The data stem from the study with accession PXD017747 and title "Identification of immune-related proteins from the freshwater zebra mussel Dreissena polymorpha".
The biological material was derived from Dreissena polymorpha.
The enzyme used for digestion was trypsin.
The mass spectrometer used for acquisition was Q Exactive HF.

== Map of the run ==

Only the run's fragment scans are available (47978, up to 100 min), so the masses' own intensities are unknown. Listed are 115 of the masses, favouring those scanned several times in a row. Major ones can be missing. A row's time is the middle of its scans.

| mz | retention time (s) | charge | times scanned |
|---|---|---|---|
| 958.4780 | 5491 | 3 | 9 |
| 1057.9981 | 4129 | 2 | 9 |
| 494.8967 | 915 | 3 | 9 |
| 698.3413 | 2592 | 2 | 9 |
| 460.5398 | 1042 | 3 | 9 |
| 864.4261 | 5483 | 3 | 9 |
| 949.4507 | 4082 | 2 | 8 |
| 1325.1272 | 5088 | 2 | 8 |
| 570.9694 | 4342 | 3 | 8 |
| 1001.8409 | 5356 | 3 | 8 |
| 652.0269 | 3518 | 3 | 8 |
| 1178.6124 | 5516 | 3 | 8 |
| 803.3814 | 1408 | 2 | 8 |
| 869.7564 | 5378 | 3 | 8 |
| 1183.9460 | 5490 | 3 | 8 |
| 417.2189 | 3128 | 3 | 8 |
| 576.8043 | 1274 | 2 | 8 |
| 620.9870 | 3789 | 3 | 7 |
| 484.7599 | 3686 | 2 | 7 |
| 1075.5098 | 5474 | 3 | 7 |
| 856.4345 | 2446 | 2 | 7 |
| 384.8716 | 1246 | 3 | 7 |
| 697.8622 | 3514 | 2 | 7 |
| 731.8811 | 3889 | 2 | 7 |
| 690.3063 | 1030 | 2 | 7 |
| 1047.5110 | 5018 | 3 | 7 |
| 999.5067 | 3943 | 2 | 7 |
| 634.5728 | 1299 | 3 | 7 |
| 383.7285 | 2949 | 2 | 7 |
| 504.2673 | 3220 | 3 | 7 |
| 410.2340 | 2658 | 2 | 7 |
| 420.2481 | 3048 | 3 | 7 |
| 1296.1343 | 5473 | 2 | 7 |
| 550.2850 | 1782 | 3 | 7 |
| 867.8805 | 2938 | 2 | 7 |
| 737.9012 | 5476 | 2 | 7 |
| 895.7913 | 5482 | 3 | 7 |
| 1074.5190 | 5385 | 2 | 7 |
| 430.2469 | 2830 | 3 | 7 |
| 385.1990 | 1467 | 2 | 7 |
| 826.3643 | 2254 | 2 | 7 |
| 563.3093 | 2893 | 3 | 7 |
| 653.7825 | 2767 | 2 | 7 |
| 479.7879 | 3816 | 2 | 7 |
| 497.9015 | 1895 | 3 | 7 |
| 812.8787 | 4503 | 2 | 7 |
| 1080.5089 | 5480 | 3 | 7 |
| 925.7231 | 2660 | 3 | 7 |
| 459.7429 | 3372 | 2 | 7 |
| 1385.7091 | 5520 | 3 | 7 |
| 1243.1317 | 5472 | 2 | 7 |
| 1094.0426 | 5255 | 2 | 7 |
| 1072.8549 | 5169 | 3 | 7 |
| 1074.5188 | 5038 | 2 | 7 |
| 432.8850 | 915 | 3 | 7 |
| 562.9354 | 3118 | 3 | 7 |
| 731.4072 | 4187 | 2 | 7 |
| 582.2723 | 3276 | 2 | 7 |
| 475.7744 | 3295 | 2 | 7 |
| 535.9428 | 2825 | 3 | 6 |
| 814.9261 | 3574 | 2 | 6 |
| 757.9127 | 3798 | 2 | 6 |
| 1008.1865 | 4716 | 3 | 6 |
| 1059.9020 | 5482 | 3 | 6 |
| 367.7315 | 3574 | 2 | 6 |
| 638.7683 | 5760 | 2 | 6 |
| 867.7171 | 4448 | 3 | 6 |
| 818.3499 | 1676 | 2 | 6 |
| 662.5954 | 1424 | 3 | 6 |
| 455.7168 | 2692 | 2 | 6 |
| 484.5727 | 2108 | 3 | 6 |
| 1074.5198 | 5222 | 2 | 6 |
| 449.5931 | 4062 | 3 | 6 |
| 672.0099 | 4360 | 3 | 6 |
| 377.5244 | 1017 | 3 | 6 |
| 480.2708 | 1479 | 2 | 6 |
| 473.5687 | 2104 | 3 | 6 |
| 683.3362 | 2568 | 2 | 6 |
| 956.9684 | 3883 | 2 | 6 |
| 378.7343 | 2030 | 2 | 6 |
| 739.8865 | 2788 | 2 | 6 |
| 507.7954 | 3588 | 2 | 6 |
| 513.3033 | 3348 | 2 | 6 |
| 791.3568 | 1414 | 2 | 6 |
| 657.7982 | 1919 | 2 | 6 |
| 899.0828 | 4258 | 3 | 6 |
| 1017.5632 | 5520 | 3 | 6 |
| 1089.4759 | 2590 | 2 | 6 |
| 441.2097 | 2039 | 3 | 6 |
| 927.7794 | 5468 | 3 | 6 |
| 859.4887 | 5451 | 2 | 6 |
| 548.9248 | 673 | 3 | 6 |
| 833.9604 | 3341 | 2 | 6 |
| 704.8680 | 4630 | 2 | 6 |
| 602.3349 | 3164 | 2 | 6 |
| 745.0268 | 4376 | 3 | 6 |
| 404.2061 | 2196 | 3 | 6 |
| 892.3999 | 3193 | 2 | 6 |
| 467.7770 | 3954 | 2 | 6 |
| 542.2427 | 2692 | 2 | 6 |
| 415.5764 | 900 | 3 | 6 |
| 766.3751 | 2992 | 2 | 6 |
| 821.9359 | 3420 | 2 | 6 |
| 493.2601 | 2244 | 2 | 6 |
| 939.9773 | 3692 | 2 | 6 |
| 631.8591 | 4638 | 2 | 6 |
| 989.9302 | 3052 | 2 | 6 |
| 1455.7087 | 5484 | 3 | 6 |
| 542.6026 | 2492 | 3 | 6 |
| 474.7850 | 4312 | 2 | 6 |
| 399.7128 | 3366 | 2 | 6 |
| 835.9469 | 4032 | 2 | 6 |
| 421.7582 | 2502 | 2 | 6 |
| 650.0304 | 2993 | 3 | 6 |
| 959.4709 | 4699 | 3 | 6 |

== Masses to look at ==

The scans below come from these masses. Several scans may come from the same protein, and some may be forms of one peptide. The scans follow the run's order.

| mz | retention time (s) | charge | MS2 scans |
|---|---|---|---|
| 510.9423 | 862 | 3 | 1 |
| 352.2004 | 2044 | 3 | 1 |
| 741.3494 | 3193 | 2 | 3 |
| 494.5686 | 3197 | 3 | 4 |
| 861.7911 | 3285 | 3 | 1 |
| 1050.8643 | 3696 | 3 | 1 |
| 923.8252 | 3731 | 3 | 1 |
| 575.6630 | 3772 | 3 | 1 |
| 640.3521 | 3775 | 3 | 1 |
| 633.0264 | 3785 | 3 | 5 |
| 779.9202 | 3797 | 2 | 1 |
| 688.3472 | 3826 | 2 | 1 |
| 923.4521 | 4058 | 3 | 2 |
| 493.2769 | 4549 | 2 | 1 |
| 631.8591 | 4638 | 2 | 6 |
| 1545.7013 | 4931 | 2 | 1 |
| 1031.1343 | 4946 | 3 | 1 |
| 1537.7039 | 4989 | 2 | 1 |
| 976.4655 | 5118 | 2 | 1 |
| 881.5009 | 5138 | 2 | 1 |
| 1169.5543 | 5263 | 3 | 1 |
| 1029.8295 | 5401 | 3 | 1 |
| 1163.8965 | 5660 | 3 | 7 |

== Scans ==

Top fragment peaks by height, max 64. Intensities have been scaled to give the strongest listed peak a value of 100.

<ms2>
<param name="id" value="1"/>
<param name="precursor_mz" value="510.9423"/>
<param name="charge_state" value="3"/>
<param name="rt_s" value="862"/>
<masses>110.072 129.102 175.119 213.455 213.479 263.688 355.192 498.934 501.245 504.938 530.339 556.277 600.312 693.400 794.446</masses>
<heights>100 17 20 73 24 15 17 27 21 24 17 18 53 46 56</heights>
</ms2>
Suggested sequence: ERNTVHTYKNLR, very strong, 99%
Protein: Vitellogenin domain-containing protein (DPMN_192633, A0A9D4BFA6)
Labelled peaks:
110.072: imm(H)
175.119: y1
501.245: b4
504.938: precursor-H2O+++
530.339: y4
556.277: b9-H2O++
600.312: b5
693.400: y5
794.446: y6

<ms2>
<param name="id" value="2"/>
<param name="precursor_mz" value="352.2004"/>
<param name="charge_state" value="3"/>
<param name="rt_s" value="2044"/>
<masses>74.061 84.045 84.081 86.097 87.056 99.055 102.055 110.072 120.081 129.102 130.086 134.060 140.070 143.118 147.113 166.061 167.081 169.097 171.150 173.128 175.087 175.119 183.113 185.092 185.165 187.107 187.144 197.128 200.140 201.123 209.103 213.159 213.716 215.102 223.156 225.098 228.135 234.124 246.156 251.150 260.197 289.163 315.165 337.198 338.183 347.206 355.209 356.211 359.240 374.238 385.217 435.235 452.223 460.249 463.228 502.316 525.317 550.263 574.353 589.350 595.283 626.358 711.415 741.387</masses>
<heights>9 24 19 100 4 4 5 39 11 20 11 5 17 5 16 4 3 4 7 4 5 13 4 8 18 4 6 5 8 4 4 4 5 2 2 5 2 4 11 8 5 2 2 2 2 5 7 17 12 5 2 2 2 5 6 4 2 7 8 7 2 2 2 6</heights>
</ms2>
Suggested sequence: ETLHSLNIK, strong, 95%
Protein: Vitellogenin domain-containing protein (DPMN_192633, A0A9D4BFA6)
Labelled peaks:
74.061: y1++
84.045: imm(E-H2O)
84.081: imm(K-NH3)
86.097: imm(L/I)
87.056: imm(N)
102.055: a1
110.072: imm(H)
129.102: y1-H2O
130.086: y1-NH3
147.113: y1
173.128: int. SL-CO
183.113: int. SL-H2O
200.140: int. LN-CO
201.123: int. SL
223.156: int. LH-CO
225.098: int. HS
228.135: int. LN
251.150: int. LH
260.197: y2
315.165: int. SLN
338.183: int. LHS
347.206: y6-H2O++
356.211: y6++
374.238: y3
452.223: int. HSLN
463.228: b4-H2O
550.263: b5-H2O
574.353: y5
711.415: y6

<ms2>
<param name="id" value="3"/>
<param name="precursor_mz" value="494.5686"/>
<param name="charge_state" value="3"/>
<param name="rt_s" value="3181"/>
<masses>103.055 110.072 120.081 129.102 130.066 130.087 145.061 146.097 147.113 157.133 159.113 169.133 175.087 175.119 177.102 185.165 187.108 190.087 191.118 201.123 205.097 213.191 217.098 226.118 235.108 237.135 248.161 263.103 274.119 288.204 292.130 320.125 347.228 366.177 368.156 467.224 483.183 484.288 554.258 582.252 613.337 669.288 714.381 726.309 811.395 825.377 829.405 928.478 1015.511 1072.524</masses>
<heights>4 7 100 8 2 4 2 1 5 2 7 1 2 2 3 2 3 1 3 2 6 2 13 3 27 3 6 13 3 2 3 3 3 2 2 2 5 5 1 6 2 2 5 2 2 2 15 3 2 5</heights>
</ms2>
Suggested sequence: FDFGSVDTEHVTK, very strong, 99%
Protein: Vitellogenin domain-containing protein (DPMN_192633, A0A9D4BFA6)
Labelled peaks:
110.072: imm(H)
120.081: imm(F)
129.102: y1-H2O
130.087: y1-NH3
145.061: int. GS
147.113: y1
159.113: int. SV-CO
177.102: int. FG-CO
187.108: int. SV
201.123: int. VT
205.097: int. FG
235.108: a2
237.135: int. HV
248.161: y2
263.103: b2
274.119: int. FGS-H2O
292.130: int. FGS
320.125: int. DFG
347.228: y3
366.177: int. EHV
368.156: int. TEH
467.224: int. TEHV
483.183: int. DTEH
484.288: y4
613.337: y5
714.381: y6
811.395: y7-H2O
829.405: y7
928.478: y8
1015.511: y9
1072.524: y10

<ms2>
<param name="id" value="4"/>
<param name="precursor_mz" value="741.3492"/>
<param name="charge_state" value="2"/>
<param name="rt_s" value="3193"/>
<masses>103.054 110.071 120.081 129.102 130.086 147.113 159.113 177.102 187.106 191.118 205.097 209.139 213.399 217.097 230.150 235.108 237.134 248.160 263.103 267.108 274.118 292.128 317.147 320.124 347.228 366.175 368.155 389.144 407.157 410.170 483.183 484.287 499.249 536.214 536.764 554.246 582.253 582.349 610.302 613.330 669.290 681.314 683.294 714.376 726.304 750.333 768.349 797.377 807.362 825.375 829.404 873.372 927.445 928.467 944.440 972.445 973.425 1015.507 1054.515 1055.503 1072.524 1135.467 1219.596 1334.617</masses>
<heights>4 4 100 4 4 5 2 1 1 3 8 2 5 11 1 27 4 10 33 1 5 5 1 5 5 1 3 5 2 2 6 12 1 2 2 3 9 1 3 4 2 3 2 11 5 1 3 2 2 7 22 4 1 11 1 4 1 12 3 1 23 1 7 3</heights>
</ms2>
The same neutral mass as scan 3, at another charge and at about the same time. Recurring here: that scan's y3, y4, y5, y6, y7, y8, y9 and y10.
Suggested sequence: FDFGSVDTEHVTK, very strong, 99%
Protein: Vitellogenin domain-containing protein (DPMN_192633, A0A9D4BFA6)
Labelled peaks:
110.071: imm(H)
120.081: imm(F)
129.102: y1-H2O
130.086: y1-NH3
147.113: y1
159.113: int. SV-CO
177.102: int. FG-CO
187.106: int. SV
205.097: int. FG
209.139: int. HV-CO
230.150: y2-H2O
235.108: a2
237.134: int. HV
248.160: y2
263.103: b2
267.108: int. EH
274.118: int. FGS-H2O
292.128: int. FGS
320.124: int. DFG
347.228: y3
366.175: int. EHV
368.155: int. TEH
407.157: int. DFGS
410.170: b3
483.183: int. DTEH
484.287: y4
499.249: y9-H2O++
536.214: b5-H2O
536.764: y10++
610.302: y11++
613.330: y5
714.376: y6
829.404: y7
928.467: y8
1015.507: y9
1054.515: y10-H2O
1055.503: y10-NH3
1072.524: y10
1135.467: b10
1219.596: y11
1334.617: y12

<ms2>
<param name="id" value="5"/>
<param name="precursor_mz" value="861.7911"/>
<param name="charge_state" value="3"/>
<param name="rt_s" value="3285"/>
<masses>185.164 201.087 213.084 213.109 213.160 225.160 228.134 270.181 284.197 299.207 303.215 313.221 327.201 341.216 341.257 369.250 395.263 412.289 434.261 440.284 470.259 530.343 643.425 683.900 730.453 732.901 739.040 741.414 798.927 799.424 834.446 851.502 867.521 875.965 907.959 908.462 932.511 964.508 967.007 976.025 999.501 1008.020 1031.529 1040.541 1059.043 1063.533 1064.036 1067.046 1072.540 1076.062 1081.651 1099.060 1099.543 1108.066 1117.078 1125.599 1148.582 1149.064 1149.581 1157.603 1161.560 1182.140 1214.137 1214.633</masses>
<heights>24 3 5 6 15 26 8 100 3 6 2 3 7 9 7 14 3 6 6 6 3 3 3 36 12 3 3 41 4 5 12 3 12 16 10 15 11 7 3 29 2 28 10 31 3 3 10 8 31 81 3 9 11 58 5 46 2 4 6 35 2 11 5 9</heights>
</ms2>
Suggested sequence: GVIVAESIM[Oxidation]ADDRETLHSLNIKR, very strong, 99%
Protein: Vitellogenin domain-containing protein (DPMN_192633, A0A9D4BFA6)
Labelled peaks:
185.164: int. VI-CO
201.087: int. AE
213.160: int. VI
228.134: int. LN
270.181: b3
284.197: int. IVA
303.215: y2
341.216: int. LNI
341.257: a4
369.250: b4
412.289: a5
434.261: y7++
440.284: b5
530.343: y4
643.425: y5
683.900: y11++
730.453: y6
732.901: y12-NH3++
741.414: y12++
798.927: y13++
799.424: y13++ 13C
834.446: y14++
867.521: y7
875.965: y15-CH4SO++
907.959: y15++
908.462: y15++ 13C
932.511: y16-CH4SO++
964.508: y16++
976.025: y17-CH4SO++
999.501: y17-NH3++
1008.020: y17++
1040.541: y18-CH4SO++
1063.533: y18-H2O++
1064.036: y18-NH3++
1072.540: y18++
1076.062: y19-CH4SO++
1081.651: y9
1099.060: y19-H2O++
1099.543: y19-NH3++
1108.066: y19++
1125.599: y20-CH4SO++
1148.582: y20-H2O++
1157.603: y20++
1182.140: y21-CH4SO++
1214.137: y21++
1214.633: y21++ 13C

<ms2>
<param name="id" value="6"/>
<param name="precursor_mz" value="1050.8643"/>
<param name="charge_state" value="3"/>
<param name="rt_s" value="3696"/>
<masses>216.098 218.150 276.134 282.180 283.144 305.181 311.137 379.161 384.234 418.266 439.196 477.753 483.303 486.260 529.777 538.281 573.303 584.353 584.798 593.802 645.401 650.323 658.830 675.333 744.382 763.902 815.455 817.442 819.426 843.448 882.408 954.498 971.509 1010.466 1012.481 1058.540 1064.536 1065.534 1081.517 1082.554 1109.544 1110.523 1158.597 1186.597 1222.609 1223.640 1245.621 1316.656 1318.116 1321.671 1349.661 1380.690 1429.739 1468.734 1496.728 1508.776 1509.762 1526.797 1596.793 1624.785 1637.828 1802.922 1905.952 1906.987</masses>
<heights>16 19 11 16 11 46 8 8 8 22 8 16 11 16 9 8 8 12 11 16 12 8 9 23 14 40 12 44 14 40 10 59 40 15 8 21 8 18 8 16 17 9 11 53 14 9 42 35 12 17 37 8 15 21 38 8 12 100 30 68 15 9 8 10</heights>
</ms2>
Suggested sequence: LNRVTC[Carbamidomethyl]VQSQYFQPLAYQHGDQVLSAK, very strong, 99%
Protein: Vitellogenin domain-containing protein (DPMN_192633, A0A9D4BFA6)
Labelled peaks:
216.098: int. QS
218.150: y2
276.134: int. FQ
282.180: int. PLA
283.144: int. YF-CO
305.181: y3
311.137: int. YF
379.161: int. SQY
384.234: b3
418.266: y4
439.196: int. QYF
477.753: y9++
483.303: b4
486.260: b8++
529.777: b9++
573.303: int. PLAYQ
584.353: b5
584.798: b10-H2O++
593.802: b10++
650.323: y12-NH3++
658.830: y12++
675.333: b11++
744.382: b6
763.902: y14++
815.455: a7
817.442: y8
843.448: b7
954.498: y9
971.509: b8
1058.540: b9
1065.534: y10-NH3
1082.554: y10
1158.597: a10
1186.597: b10
1245.621: y11
1316.656: y12
1321.671: a11
1349.661: b11
1429.739: y13
1468.734: a12
1496.728: b12
1508.776: y14-H2O
1509.762: y14-NH3
1526.797: y14
1596.793: a13
1624.785: b13
1637.828: y15-NH3
1905.952: b16

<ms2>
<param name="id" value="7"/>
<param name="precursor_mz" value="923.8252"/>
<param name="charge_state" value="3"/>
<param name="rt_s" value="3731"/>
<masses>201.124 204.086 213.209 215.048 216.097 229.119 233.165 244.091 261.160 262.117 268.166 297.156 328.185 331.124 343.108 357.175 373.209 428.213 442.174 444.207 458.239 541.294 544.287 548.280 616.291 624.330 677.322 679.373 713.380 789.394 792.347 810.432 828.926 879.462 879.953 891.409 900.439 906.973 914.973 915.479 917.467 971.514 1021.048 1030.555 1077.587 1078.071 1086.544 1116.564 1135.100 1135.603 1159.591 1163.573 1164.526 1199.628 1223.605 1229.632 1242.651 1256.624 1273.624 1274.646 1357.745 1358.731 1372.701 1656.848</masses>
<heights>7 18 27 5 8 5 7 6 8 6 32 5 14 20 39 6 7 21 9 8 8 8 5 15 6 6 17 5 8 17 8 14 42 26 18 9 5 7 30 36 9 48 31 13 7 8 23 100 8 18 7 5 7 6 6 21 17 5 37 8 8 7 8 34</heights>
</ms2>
Suggested sequence: ATISQDLVLATPSDKLPKVDESTQGR, very strong, 99%
Protein: Vitellogenin domain-containing protein (DPMN_192633, A0A9D4BFA6)
Labelled peaks:
201.124: int. IS
216.097: int. SQ
229.119: int. DL
244.091: int. QD
268.166: b3-H2O
328.185: int. DLV
331.124: int. SQD
357.175: int. QDL
373.209: b4
428.213: int. PSDK
444.207: int. ISQD
541.294: int. PSDKL
548.280: y5
616.291: b6
677.322: y6
679.373: y12++
792.347: y7
810.432: b8-H2O
828.926: y15++
879.462: y16++
891.409: y8
914.973: y17++
915.479: y17++ 13C
971.514: y18++
1021.048: y19++
1077.587: y20++
1116.564: y10
1135.100: y21++
1135.603: y21++ 13C
1229.632: y11
1242.651: y23++
1357.745: y12
1656.848: y15
Apparently also in the isolation window: LFNTVNEIQNENTALK/2 at m/z 924.48, with b2 261.160, y8 917.467, y9 1030.555, y10 1159.591, y12 1372.701

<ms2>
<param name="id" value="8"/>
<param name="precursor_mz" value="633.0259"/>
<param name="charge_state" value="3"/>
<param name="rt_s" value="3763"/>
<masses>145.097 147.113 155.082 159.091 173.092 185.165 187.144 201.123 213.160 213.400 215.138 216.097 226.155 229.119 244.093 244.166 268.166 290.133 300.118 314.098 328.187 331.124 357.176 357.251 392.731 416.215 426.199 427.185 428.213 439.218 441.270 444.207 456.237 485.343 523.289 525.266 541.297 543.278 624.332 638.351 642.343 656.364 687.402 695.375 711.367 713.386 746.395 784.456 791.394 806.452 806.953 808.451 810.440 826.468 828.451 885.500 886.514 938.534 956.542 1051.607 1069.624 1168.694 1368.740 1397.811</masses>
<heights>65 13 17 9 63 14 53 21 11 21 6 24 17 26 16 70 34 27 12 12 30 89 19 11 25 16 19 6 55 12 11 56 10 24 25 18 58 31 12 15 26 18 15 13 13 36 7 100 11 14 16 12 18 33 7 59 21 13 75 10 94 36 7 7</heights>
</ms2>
Against scan 7, this peptide measures about 872.40 Da lighter. Moved by the same mass, divided by the ion's charge: scan 7's y10 to 244.166 (y2 here), y12 to 485.343 (y4 here), y15 to 784.456 (y7 here), y15++ to 392.731 (y7++ here), y23++ to 806.452 (y15++ here).
Suggested sequence: ATISQDLVLATPSDKLPK, very strong, 99%
Protein: Vitellogenin domain-containing protein (DPMN_192633, A0A9D4BFA6)
Labelled peaks:
145.097: a2
147.113: y1
155.082: b2-H2O
173.092: b2
185.165: int. LV-CO
187.144: int. TI-CO
201.123: int. IS
213.160: int. LV
215.138: int. TI
216.097: int. SQ
226.155: y2-H2O
229.119: int. DL
244.093: int. QD
244.166: y2
268.166: b3-H2O
300.118: int. PSD
328.187: int. DLV
331.124: int. SQD
357.176: int. QDL
357.251: y3
392.731: y7++
428.213: int. PSDK
441.270: int. DLVL
444.207: int. ISQD
485.343: y4
541.297: int. PSDKL
638.351: int. PSDKLP
687.402: y6
711.367: b7-H2O
784.456: y7
806.452: y15++
806.953: y15++ 13C
810.440: b8-H2O
828.451: b8
885.500: y8
938.534: y9-H2O
956.542: y9
1051.607: y10-H2O
1069.624: y10
1168.694: y11

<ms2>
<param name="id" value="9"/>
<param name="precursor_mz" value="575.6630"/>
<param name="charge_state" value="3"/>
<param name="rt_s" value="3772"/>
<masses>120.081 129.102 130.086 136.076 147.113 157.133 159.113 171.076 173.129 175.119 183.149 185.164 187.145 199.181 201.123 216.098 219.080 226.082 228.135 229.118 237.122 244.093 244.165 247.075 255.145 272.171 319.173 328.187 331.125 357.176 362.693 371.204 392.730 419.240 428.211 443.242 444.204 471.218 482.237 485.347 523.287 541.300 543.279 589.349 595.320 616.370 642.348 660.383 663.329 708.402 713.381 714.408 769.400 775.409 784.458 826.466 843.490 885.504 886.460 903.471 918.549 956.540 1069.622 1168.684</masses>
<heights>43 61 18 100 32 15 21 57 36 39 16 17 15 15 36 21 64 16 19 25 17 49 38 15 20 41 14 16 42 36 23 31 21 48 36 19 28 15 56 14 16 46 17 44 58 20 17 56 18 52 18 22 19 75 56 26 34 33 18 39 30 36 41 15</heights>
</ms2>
Against scan 8, this peptide measures about 172.09 Da lighter. Shared peaks include scan 8's y2, y4, y7, y7++, y8, y9, y10 and y11.
Suggested sequence: ISQDLVLATPSDKLPK, very strong, 99%
Protein: Vitellogenin domain-containing protein (DPMN_192633, A0A9D4BFA6)
Labelled peaks:
129.102: y1-H2O
130.086: y1-NH3
147.113: y1
173.129: a2
201.123: b2
244.165: y2
392.730: y7++
444.204: b4
485.347: y4
784.458: y7
885.504: y8
956.540: y9
1069.622: y10
1168.684: y11

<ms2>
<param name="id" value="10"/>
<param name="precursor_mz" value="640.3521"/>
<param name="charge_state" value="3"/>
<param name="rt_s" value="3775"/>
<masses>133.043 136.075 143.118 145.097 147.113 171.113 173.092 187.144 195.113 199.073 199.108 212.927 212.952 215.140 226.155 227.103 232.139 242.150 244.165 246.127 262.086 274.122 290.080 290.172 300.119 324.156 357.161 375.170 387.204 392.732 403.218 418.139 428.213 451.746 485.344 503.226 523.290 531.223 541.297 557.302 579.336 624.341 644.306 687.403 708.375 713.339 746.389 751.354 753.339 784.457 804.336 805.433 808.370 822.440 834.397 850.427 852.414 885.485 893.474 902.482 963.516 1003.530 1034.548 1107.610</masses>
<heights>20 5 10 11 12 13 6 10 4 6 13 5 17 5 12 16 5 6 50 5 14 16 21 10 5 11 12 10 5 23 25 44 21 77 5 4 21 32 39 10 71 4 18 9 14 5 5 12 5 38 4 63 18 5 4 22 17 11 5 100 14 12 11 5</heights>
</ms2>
Relative to scan 8, this peptide measures about 21.98 Da heavier. Recurring here: scan 8's b2, y1, y2, y4, y6, y7 and y7++. Moved by the same mass: that scan's b8 to 850.427.
Suggested sequence: ATISQDLVLATPSDKLPK, carrying a sodium ion in place of a proton (+21.982 Da) at an undetermined site, strong, 90%
Protein: Vitellogenin domain-containing protein (DPMN_192633, A0A9D4BFA6)
Labelled peaks:
145.097: a2
147.113: y1
173.092: b2
226.155: y2-H2O
244.165: y2
392.732: y7++
485.344: y4
687.403: y6
751.354: b7
784.457: y7
850.427: b8
963.516: b9
1034.548: b10

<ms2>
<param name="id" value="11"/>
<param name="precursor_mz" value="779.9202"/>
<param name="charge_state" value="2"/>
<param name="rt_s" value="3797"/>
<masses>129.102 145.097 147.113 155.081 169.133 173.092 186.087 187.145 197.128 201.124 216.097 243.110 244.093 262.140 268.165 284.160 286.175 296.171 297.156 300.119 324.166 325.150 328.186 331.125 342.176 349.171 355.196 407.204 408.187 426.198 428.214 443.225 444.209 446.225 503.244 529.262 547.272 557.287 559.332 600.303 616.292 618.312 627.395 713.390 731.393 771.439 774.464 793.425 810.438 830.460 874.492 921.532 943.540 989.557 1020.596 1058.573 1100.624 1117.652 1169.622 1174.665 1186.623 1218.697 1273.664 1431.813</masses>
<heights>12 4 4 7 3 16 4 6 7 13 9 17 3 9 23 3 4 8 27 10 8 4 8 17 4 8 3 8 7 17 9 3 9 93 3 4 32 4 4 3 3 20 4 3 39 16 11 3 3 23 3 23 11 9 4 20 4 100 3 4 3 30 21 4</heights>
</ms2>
Against scan 8, the neutral mass is about 338.23 Da lighter. Shared peaks include scan 8's b2 and y1. Moved by the same mass: that scan's y6 to 349.171 (y3 here), y7 to 446.225 (y4 here), y8 to 547.272 (y5 here), y9 to 618.312 (y6 here), y10 to 731.393 (y7 here).
Suggested sequence: ATISQDLVLATPSDK, very strong, 99%
Protein: Vitellogenin domain-containing protein (DPMN_192633, A0A9D4BFA6)
Labelled peaks:
129.102: y1-H2O
145.097: a2
147.113: y1
155.081: b2-H2O
173.092: b2
201.124: int. IS
216.097: int. SQ
244.093: int. QD
262.140: y2
268.165: b3-H2O
286.175: b3
300.119: int. PSD
328.186: int. DLV
331.125: int. SQD
349.171: y3
355.196: b4-H2O
428.214: y4-H2O
444.209: int. ISQD
446.225: y4
529.262: y5-H2O
547.272: y5
600.303: y6-H2O
616.292: b6
618.312: y6
731.393: y7
810.438: b8-H2O
830.460: y8
943.540: y9
1058.573: y10
1186.623: y11
1273.664: y12
Apparently also in the isolation window: QGGVTPVFFNIRPK/2 at m/z 780.43, with b2 186.087, b3 243.110, b4 342.176, b5 443.225, y5 627.395, y6 774.464, y7 921.532, y8 1020.596, y9 1117.652, y10 1218.697, y13 1431.813

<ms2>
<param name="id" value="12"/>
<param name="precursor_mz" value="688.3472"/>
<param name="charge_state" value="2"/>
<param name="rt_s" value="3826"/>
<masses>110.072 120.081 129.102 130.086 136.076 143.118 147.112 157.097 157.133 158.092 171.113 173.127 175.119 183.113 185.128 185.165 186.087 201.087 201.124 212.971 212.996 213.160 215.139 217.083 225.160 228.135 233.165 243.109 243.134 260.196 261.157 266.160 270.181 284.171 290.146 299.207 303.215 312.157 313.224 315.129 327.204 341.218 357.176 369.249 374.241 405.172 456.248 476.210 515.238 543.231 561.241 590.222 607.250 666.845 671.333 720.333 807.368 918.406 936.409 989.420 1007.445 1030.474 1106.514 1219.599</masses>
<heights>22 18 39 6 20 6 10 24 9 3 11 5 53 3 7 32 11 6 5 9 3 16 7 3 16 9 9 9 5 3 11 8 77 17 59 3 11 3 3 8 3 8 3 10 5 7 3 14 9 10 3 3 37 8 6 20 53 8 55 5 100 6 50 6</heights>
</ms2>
Suggested sequence: GVIVAESIMADDR, very strong, 99%
Protein: Vitellogenin domain-containing protein (DPMN_192633, A0A9D4BFA6)
Labelled peaks:
129.102: a2
143.118: int. VA-CO
157.097: b2
158.092: y1-NH3
171.113: int. VA
173.127: int. SI-CO
175.119: y1
183.113: int. SI-H2O
185.165: int. VI-CO
201.087: int. AE
201.124: int. SI
213.160: int. VI
217.083: int. ES
270.181: b3
290.146: y2
369.249: b4
405.172: y3
476.210: y4
590.222: y5-NH3
607.250: y5
720.333: y6
807.368: y7
918.406: y8-H2O
936.409: y8
1007.445: y9
1106.514: y10
1219.599: y11

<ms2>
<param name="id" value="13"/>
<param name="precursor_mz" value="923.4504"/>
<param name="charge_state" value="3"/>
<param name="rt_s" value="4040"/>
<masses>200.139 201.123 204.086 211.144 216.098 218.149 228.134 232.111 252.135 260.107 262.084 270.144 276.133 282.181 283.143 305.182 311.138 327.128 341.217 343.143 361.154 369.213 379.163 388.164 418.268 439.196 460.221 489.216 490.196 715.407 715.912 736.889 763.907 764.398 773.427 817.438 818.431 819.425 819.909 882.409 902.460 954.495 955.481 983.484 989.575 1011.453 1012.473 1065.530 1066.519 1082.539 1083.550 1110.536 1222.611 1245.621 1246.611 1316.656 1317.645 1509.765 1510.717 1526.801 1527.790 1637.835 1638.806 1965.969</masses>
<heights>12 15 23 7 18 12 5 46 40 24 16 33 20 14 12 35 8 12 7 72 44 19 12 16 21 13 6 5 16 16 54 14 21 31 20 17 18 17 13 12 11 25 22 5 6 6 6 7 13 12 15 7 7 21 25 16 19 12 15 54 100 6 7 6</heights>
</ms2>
Compared with scan 6, the neutral mass is about 382.24 Da lighter. Shared peaks include that scan's y2, y3 and y4.
Suggested sequence: VTC[Carbamidomethyl]VQSQYFQPLAYQHGDQ[Deamidated]VLSAK, moderate, 70% or VTC[Carbamidomethyl]VQSQYFQPLAYQ[Deamidated]HGDQVLSAK, very weak, 20%
Protein: Vitellogenin domain-containing protein (DPMN_192633, A0A9D4BFA6)
Labelled peaks (first sequence):
200.139: y2-H2O
201.123: b2
211.144: int. PL
216.098: int. QS
218.149: y2
228.134: int. VQ
232.111: int. C[Carbamidomethyl]V-CO
260.107: int. C[Carbamidomethyl]V
262.084: int. TC[Carbamidomethyl]
276.133: int. FQ
282.181: int. PLA
283.143: int. YF-CO
305.182: y3
311.138: int. YF
343.143: b3-H2O
361.154: b3
379.163: int. SQY
388.164: int. C[Carbamidomethyl]VQ
418.268: y4
439.196: int. QYF
460.221: b4
489.216: int. TC[Carbamidomethyl]VQ
764.398: y14++
818.431: y8
819.425: y15-H2O++
819.909: y15-NH3++
955.481: y9
983.484: y17++
1065.530: y10-H2O
1066.519: y10-NH3
1082.539: y19-NH3++
1083.550: y10
1246.611: y11
1317.645: y12
1509.765: y14-H2O
1527.790: y14
1637.835: y15-H2O
1638.806: y15-NH3
1965.969: y17

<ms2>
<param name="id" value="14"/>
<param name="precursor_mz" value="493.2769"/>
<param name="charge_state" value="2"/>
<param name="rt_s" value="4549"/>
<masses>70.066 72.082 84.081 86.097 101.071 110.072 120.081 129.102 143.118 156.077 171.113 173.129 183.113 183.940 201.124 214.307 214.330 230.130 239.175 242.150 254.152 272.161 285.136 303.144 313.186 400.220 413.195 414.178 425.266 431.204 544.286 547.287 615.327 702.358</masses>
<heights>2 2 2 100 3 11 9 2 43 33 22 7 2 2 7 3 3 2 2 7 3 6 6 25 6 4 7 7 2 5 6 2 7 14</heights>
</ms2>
Suggested sequence: GLLSAIQFH, very strong, 99%
Protein: Vitellogenin domain-containing protein (DPMN_192633, A0A9D4BFA6)
Labelled peaks:
86.097: imm(L/I)
101.071: imm(Q)
110.072: imm(H)
120.081: imm(F)
143.118: a2
156.077: y1
171.113: b2
173.129: int. LS-CO
183.113: int. LS-H2O
201.124: int. LS
242.150: int. IQ
254.152: int. LSA-H2O
272.161: int. LSA
285.136: y2-H2O
303.144: y2
313.186: int. AIQ
400.220: int. SAIQ
413.195: y3-H2O
414.178: y3-NH3
431.204: y3
544.286: y4
615.327: y5
702.358: y6

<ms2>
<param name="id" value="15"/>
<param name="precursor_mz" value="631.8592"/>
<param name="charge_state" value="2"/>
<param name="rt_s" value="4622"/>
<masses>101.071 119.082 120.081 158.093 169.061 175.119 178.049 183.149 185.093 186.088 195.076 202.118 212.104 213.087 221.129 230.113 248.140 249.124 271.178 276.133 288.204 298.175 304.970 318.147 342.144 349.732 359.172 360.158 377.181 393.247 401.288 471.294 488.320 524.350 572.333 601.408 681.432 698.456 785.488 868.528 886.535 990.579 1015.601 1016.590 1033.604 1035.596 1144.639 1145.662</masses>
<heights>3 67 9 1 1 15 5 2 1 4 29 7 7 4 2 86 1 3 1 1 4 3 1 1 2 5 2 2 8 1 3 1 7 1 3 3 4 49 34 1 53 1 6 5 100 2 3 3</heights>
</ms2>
Suggested sequence: TQFTSPLSLIR, very strong, 99%
Protein: Vitellogenin domain-containing protein (DPMN_192633, A0A9D4BFA6)
Labelled peaks:
101.071: imm(Q)
120.081: imm(F)
158.093: y1-NH3
175.119: y1
185.093: int. SP
202.118: a2
212.104: b2-H2O
213.087: b2-NH3
221.129: int. FT-CO
230.113: b2
248.140: int. QF-CO
249.124: int. FT
271.178: y2-NH3
276.133: int. QF
288.204: y2
298.175: int. SPL
349.732: y6++
359.172: b3-H2O
360.158: b3-NH3
377.181: b3
393.247: y7++
401.288: y3
471.294: y4-NH3
488.320: y4
572.333: y10-H2O++
601.408: y5
681.432: y6-NH3
698.456: y6
785.488: y7
868.528: y8-H2O
886.535: y8
1015.601: y9-H2O
1033.604: y9
1144.639: y10-NH3

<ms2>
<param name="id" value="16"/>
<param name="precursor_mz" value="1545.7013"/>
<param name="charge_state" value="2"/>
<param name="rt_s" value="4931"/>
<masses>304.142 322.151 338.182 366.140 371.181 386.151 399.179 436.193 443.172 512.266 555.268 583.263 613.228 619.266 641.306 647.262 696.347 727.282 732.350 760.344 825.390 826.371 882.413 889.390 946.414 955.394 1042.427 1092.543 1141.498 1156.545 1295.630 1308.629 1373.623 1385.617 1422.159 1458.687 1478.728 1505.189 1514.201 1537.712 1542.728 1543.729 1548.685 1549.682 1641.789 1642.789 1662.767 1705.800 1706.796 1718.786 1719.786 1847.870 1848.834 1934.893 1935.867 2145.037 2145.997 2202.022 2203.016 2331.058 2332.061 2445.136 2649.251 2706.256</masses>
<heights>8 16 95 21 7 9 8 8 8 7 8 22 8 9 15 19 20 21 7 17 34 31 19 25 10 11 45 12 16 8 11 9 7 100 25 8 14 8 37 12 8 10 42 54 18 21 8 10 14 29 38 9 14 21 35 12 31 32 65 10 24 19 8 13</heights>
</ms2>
Suggested sequence: TM[Oxidation]HGGFLEGPISEGIYPFVSEVNC[Carbamidomethyl]DYR, very strong, 99%
Protein: Vitellogenin domain-containing protein (DPMN_192633, A0A9D4BFA6)
Labelled peaks:
322.151: b3-CH4SO
338.182: y2
386.151: b3
399.179: int. HGGF
436.193: b5-CH4SO
443.172: b4
583.263: b6-CH4SO
619.266: a6
647.262: b6
696.347: b7-CH4SO
727.282: y5
732.350: a7
760.344: b7
825.390: b8-CH4SO
882.413: b9-CH4SO
889.390: b8
946.414: b9
955.394: y7
1042.427: y8
1092.543: b11-CH4SO
1141.498: y9
1156.545: b11
1308.629: b13-CH4SO
1385.617: y11
1478.728: b15-CH4SO
1542.728: b15
1543.729: b15 13C
1548.685: y12
1549.682: y12 13C
1641.789: b16-CH4SO
1642.789: b16-CH4SO 13C
1705.800: b16
1706.796: b16 13C
1718.786: y14
1719.786: y14 13C
2202.022: y19
2203.016: y19 13C
2331.058: y20
2332.061: y20 13C

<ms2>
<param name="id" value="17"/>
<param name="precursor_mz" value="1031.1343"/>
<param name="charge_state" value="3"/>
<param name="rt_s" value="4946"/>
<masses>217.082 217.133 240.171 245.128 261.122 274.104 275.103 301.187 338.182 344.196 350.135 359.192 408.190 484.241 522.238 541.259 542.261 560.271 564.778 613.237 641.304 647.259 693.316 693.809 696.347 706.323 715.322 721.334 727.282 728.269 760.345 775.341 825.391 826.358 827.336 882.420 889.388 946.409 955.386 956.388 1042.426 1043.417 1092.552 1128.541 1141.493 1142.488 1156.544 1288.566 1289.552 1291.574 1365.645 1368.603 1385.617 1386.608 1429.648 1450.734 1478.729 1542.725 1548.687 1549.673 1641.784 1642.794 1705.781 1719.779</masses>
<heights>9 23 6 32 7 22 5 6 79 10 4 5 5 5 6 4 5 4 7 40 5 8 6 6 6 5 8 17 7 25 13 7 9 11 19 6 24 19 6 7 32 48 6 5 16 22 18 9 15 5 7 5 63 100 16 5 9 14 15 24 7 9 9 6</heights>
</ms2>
Compared with scan 16, this peptide measures about 0.99 Da heavier. The peaks in common include scan 16's b6, b7, b8, b9, b11, b15, b16 and y2. Moved by the same mass: that scan's y5 to 728.269, y7 to 956.388, y8 to 1043.417, y9 to 1142.488, y11 to 1386.608.
Suggested sequence: TM[Oxidation]HGGFLEGPISEGIYPFVSEVN[Deamidated]C[Carbamidomethyl]DYR, strong, 95%
Protein: Vitellogenin domain-containing protein (DPMN_192633, A0A9D4BFA6)
Labelled peaks:
217.082: int. SE
217.133: int. PF-CO
245.128: int. PF
261.122: int. YP
274.104: int. SEG
338.182: y2
344.196: int. PFV
408.190: int. YPF
484.241: int. PISEG
522.238: b10++
560.271: int. PFVSE
613.237: y4
647.259: b6
693.809: y11++
696.347: b7-CH4SO
706.323: b14-H2O++
715.322: b14++
728.269: y5
760.345: b7
775.341: y12++
825.391: b8-CH4SO
827.336: y6
889.388: b8
946.409: b9
956.388: y7
1043.417: y8
1092.552: b11-CH4SO
1142.488: y9
1156.544: b11
1289.552: y10
1365.645: b14-CH4SO
1368.603: y11-H2O
1386.608: y11
1429.648: b14
1478.729: b15-CH4SO
1542.725: b15
1549.673: y12
1705.781: b16
1719.779: y14

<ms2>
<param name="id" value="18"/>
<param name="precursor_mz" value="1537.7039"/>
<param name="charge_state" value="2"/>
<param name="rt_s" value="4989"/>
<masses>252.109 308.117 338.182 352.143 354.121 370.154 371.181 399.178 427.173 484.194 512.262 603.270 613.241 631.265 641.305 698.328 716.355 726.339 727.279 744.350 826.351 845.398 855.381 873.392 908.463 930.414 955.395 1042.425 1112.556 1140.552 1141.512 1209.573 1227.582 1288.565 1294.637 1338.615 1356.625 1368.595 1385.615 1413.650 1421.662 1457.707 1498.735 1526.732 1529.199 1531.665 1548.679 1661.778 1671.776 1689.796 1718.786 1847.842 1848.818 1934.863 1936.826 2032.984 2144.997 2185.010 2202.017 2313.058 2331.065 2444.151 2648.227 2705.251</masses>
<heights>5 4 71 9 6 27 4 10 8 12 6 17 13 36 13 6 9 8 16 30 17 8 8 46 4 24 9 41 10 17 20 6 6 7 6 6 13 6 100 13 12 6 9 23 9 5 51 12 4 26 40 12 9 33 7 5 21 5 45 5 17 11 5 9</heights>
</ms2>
Compared with scan 16, this peptide measures about 15.99 Da lighter. The peaks in common include scan 16's y5, y7, y8, y11, y12, y14, y19 and y20. Moved by the same mass: that scan's b3 to 370.154, b4 to 427.173, b6 to 631.265, b7 to 744.350, b8 to 873.392.
Suggested sequence: TMHGGFLEGPISEGIYPFVSEVNC[Carbamidomethyl]DYR, very strong, 99%
Protein: Vitellogenin domain-containing protein (DPMN_192633, A0A9D4BFA6)
Labelled peaks:
252.109: int. HGG
338.182: y2
352.143: b3-H2O
370.154: b3
399.178: a4
427.173: b4
484.194: b5
603.270: a6
613.241: y4
631.265: b6
698.328: b14-H2O++
716.355: a7
726.339: b7-H2O
727.279: y5
744.350: b7
826.351: y6
845.398: b16++
855.381: b8-H2O
873.392: b8
930.414: b9
955.395: y7
1042.425: y8
1112.556: a11
1140.552: b11
1209.573: b12-H2O
1227.582: b12
1288.565: y10
1338.615: b13-H2O
1356.625: b13
1368.595: y11-NH3
1385.615: y11
1413.650: b14
1421.662: y25++
1498.735: a15
1526.732: b15
1529.199: precursor-NH3++
1531.665: y12-NH3
1548.679: y12
1671.776: b16-H2O
1689.796: b16
1718.786: y14
1847.842: y15
1934.863: y16
2032.984: b19
2144.997: y18
2185.010: y19-NH3
2202.017: y19
2313.058: y20-H2O
2331.065: y20
2444.151: y21
2648.227: y23
2705.251: y24

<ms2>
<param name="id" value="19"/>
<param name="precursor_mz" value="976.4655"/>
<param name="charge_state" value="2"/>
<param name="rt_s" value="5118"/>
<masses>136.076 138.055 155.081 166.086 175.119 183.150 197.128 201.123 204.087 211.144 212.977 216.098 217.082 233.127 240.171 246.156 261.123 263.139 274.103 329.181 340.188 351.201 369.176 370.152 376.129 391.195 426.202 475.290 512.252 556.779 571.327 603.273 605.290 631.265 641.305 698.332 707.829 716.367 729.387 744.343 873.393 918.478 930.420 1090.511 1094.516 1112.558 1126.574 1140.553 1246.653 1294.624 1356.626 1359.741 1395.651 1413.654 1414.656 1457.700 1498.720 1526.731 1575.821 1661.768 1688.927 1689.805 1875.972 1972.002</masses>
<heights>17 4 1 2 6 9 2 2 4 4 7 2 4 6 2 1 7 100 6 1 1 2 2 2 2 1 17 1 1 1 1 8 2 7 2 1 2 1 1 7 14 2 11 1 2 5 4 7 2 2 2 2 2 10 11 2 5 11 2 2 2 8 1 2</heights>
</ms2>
Against scan 18, this peptide measures about 1122.48 Da lighter. The peaks in common include that scan's b7, b8, b9, b11, b13, b14, b15 and b16. Shifted by that mass: that scan's y10 to 166.086 (y1 here), y11 to 263.139 (y2 here), y12 to 426.202 (y3 here).
Suggested sequence: TMHGGFLEGPISEGIYPF, very strong, 99%
Protein: Vitellogenin domain-containing protein (DPMN_192633, A0A9D4BFA6)
Labelled peaks:
136.076: imm(Y)
155.081: int. GP
166.086: y1
183.150: int. PI-CO
201.123: int. IS
211.144: int. PI
217.082: int. SE
233.127: int. YP-CO
261.123: int. YP
263.139: y2
274.103: int. SEG
370.152: b3
426.202: y3
603.273: a6
605.290: b12-H2O++
631.265: b6
744.343: b7
873.393: b8
930.420: b9
1112.558: a11
1140.553: b11
1356.626: b13
1395.651: b14-H2O
1413.654: b14
1414.656: b14 13C
1526.731: b15
1689.805: b16

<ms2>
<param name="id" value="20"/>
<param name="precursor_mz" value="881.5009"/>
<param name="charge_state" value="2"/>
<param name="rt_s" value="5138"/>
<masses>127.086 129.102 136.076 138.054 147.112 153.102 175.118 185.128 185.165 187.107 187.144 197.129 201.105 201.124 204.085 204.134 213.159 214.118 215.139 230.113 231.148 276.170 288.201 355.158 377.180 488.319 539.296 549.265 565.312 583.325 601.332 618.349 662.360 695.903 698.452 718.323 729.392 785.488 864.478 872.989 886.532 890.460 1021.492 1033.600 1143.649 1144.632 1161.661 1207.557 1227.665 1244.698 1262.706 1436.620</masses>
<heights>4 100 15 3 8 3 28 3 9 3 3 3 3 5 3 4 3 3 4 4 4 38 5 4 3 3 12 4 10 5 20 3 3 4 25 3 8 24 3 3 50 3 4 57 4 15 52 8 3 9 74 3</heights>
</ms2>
Compared with scan 15, this peptide measures about 499.28 Da heavier. The peaks in common include that scan's y1, y2, y4, y6, y7, y8 and y9. Shifted by that mass: that scan's b2 to 729.392 (b6 here).
Suggested sequence: [Gln->pyro-Glu]-QIFKTQFTSPLSLIR, very strong, 99%
Protein: Vitellogenin domain-containing protein (DPMN_192633, A0A9D4BFA6)
Labelled peaks:
175.118: y1
197.129: a2
201.124: int. LS
230.113: int. TQ
276.170: int. FK
288.201: y2
377.180: int. TQF
488.319: y4
583.325: b5-H2O
601.332: b5
695.903: y12++
698.452: y6
729.392: b6
785.488: y7
872.989: precursor-NH3++
886.532: y8
1033.600: y9
1143.649: y10-H2O
1144.632: y10-NH3
1161.661: y10
1244.698: y11-H2O
1262.706: y11

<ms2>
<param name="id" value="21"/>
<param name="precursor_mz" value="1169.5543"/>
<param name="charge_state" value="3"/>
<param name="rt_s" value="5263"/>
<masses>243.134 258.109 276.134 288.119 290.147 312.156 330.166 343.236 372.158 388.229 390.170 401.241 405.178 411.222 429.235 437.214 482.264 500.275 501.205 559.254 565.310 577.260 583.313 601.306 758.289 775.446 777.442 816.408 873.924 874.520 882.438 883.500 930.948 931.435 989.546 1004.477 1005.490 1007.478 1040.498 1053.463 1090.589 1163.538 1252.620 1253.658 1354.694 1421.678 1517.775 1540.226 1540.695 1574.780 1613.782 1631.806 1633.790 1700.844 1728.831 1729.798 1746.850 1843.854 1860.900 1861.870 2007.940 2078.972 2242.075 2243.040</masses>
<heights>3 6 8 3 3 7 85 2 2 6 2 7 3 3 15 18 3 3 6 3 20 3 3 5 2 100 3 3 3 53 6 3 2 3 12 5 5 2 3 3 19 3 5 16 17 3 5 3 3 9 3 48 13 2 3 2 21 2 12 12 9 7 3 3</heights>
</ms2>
Suggested sequence: SELVATFQELM[Oxidation]YAFNN[Deamidated]GGYTYTDVPIKFDR, very strong, 99%
Protein: Vitellogenin domain-containing protein (DPMN_192633, A0A9D4BFA6)
Labelled peaks:
243.134: int. EL
258.109: int. QE
276.134: int. FQ
290.147: y2
312.156: b3-H2O
330.166: b3
372.158: int. ELM[Oxidation]-H2O
388.229: y6++
390.170: int. ELM[Oxidation]
401.241: a4
405.178: int. FQE
411.222: b4-H2O
429.235: b4
437.214: y3
482.264: b5-H2O
500.275: b5
565.310: y4
583.313: b6-H2O
775.446: y6
816.408: y14++
873.924: y15++
874.520: y7
930.948: y16++
989.546: y8
1004.477: y17++
1005.490: b9
1090.589: y9
1163.538: precursor-H2O+++
1253.658: y10
1354.694: y11
1517.775: y12
1574.780: y13
1613.782: y14-H2O
1631.806: y14
1728.831: y15-H2O
1729.798: y15-NH3
1746.850: y15
1843.854: y16-NH3
1860.900: y16
2007.940: y17
2078.972: y18
2242.075: y19

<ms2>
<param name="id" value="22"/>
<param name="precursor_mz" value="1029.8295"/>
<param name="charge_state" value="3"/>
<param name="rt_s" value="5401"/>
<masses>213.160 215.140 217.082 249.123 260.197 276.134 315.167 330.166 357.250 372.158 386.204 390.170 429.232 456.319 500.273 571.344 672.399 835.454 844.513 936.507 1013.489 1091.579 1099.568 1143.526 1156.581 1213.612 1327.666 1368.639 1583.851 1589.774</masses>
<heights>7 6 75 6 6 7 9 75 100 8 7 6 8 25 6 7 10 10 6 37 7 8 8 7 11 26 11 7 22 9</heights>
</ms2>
Against scan 21, the neutral mass is about 419.17 Da lighter. Recurring here: that scan's b3, b4 and b5. Moved by the same mass: that scan's y15 to 1327.666 (y12 here).
Suggested sequence: SELVATFQELM[Oxidation]YAFNNGGYTYTDVPIK, very strong, 99%
Protein: Vitellogenin domain-containing protein (DPMN_192633, A0A9D4BFA6)
Labelled peaks:
213.160: int. LV
217.082: b2
249.123: int. TF
260.197: y2
276.134: int. FQ
330.166: b3
357.250: y3
372.158: int. ELM[Oxidation]-H2O
390.170: int. ELM[Oxidation]
429.232: b4
456.319: y4
500.273: b5
571.344: y5
672.399: y6
835.454: y7
936.507: y8
1099.568: y9
1156.581: y10
1213.612: y11
1327.666: y12

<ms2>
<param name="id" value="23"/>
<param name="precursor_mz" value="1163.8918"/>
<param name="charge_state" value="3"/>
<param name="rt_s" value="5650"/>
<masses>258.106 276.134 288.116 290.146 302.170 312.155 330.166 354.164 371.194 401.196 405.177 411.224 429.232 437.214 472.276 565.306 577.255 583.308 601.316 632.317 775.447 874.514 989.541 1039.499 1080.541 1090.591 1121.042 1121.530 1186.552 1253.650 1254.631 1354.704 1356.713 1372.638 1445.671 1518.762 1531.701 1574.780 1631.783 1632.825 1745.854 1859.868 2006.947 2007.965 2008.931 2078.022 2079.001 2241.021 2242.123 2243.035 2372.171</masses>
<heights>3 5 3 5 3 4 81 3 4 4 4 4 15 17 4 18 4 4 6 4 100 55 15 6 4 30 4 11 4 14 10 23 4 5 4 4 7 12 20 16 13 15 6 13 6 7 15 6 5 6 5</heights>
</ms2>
Compared with scan 21, this peptide measures about 16.99 Da lighter. Recurring here: scan 21's y6, y7, y8, y9, y10, y11, y13 and y14.
Suggested sequence: SELVATFQELMYAFNNGGYTYTDVPIKFDR, very strong, 99%
Protein: Vitellogenin domain-containing protein (DPMN_192633, A0A9D4BFA6)
Labelled peaks:
258.106: int. QE
276.134: int. FQ
290.146: y2
302.170: a3
312.155: b3-H2O
330.166: b3
371.194: int. QEL
405.177: int. FQE
411.224: b4-H2O
429.232: b4
437.214: y3
565.306: y4
583.308: b6-H2O
601.316: b6
775.447: y6
874.514: y7
989.541: y8
1039.499: y18++
1090.591: y9
1121.042: y19++
1186.552: y20++
1253.650: y10
1354.704: y11
1574.780: y13
1631.783: y14
1745.854: y15
1859.868: y16
2006.947: y17
2007.965: y17 13C
2078.022: y18
2241.021: y19

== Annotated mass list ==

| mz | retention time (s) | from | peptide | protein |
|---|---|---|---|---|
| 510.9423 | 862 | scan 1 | ERNTVHTYKNLR | Vitellogenin domain-containing protein (A0A9D4BFA6) |
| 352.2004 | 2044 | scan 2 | ETLHSLNIK | Vitellogenin domain-containing protein (A0A9D4BFA6) |
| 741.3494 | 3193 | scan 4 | FDFGSVDTEHVTK | Vitellogenin domain-containing protein (A0A9D4BFA6) |
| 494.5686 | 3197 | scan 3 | FDFGSVDTEHVTK | Vitellogenin domain-containing protein (A0A9D4BFA6) |
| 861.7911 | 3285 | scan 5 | GVIVAESIM[Oxidation]ADDRETLHSLNIKR | Vitellogenin domain-containing protein (A0A9D4BFA6) |
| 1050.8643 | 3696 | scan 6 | LNRVTC[Carbamidomethyl]VQSQYFQPLAYQHGDQVLSAK | Vitellogenin domain-containing protein (A0A9D4BFA6) |
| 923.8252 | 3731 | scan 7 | ATISQDLVLATPSDKLPKVDESTQGR | Vitellogenin domain-containing protein (A0A9D4BFA6) |
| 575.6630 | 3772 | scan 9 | ISQDLVLATPSDKLPK | Vitellogenin domain-containing protein (A0A9D4BFA6) |
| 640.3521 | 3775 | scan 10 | ATISQDLVLATPSDKLPK plus a sodium ion in place of a proton (+21.982 Da), site not determined | Vitellogenin domain-containing protein (A0A9D4BFA6) |
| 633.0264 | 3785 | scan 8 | ATISQDLVLATPSDKLPK | Vitellogenin domain-containing protein (A0A9D4BFA6) |
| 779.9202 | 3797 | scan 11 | ATISQDLVLATPSDK | Vitellogenin domain-containing protein (A0A9D4BFA6) |
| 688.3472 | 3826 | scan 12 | GVIVAESIMADDR | Vitellogenin domain-containing protein (A0A9D4BFA6) |
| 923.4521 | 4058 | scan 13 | VTC[Carbamidomethyl]VQSQYFQPLAYQHGDQ[Deamidated]VLSAK (site uncertain) | Vitellogenin domain-containing protein (A0A9D4BFA6) |
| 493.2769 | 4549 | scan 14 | GLLSAIQFH | Vitellogenin domain-containing protein (A0A9D4BFA6) |
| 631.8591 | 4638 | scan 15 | TQFTSPLSLIR | Vitellogenin domain-containing protein (A0A9D4BFA6) |
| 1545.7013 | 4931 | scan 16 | TM[Oxidation]HGGFLEGPISEGIYPFVSEVNC[Carbamidomethyl]DYR | Vitellogenin domain-containing protein (A0A9D4BFA6) |
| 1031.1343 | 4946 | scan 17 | TM[Oxidation]HGGFLEGPISEGIYPFVSEVN[Deamidated]C[Carbamidomethyl]DYR | Vitellogenin domain-containing protein (A0A9D4BFA6) |
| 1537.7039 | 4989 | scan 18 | TMHGGFLEGPISEGIYPFVSEVNC[Carbamidomethyl]DYR | Vitellogenin domain-containing protein (A0A9D4BFA6) |
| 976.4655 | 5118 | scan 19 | TMHGGFLEGPISEGIYPF | Vitellogenin domain-containing protein (A0A9D4BFA6) |
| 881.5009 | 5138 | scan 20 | [Gln->pyro-Glu]-QIFKTQFTSPLSLIR | Vitellogenin domain-containing protein (A0A9D4BFA6) |
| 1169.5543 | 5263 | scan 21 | SELVATFQELM[Oxidation]YAFNN[Deamidated]GGYTYTDVPIKFDR | Vitellogenin domain-containing protein (A0A9D4BFA6) |
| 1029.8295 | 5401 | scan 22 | SELVATFQELM[Oxidation]YAFNNGGYTYTDVPIK | Vitellogenin domain-containing protein (A0A9D4BFA6) |
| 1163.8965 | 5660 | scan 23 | SELVATFQELMYAFNNGGYTYTDVPIKFDR | Vitellogenin domain-containing protein (A0A9D4BFA6) |

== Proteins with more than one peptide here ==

- Scans 1, 2, 3, 4, 5, 6, 7, 8, 9, 10, 11, 12, 13, 14, 15, 16, 17, 18, 19, 20, 21, 22 and 23: 18 peptides of Vitellogenin domain-containing protein (DPMN_192633, A0A9D4BFA6). These scans cover residues 138-169, 199-210, 216-257, 264-316 and 323-365 of its 1555 residues.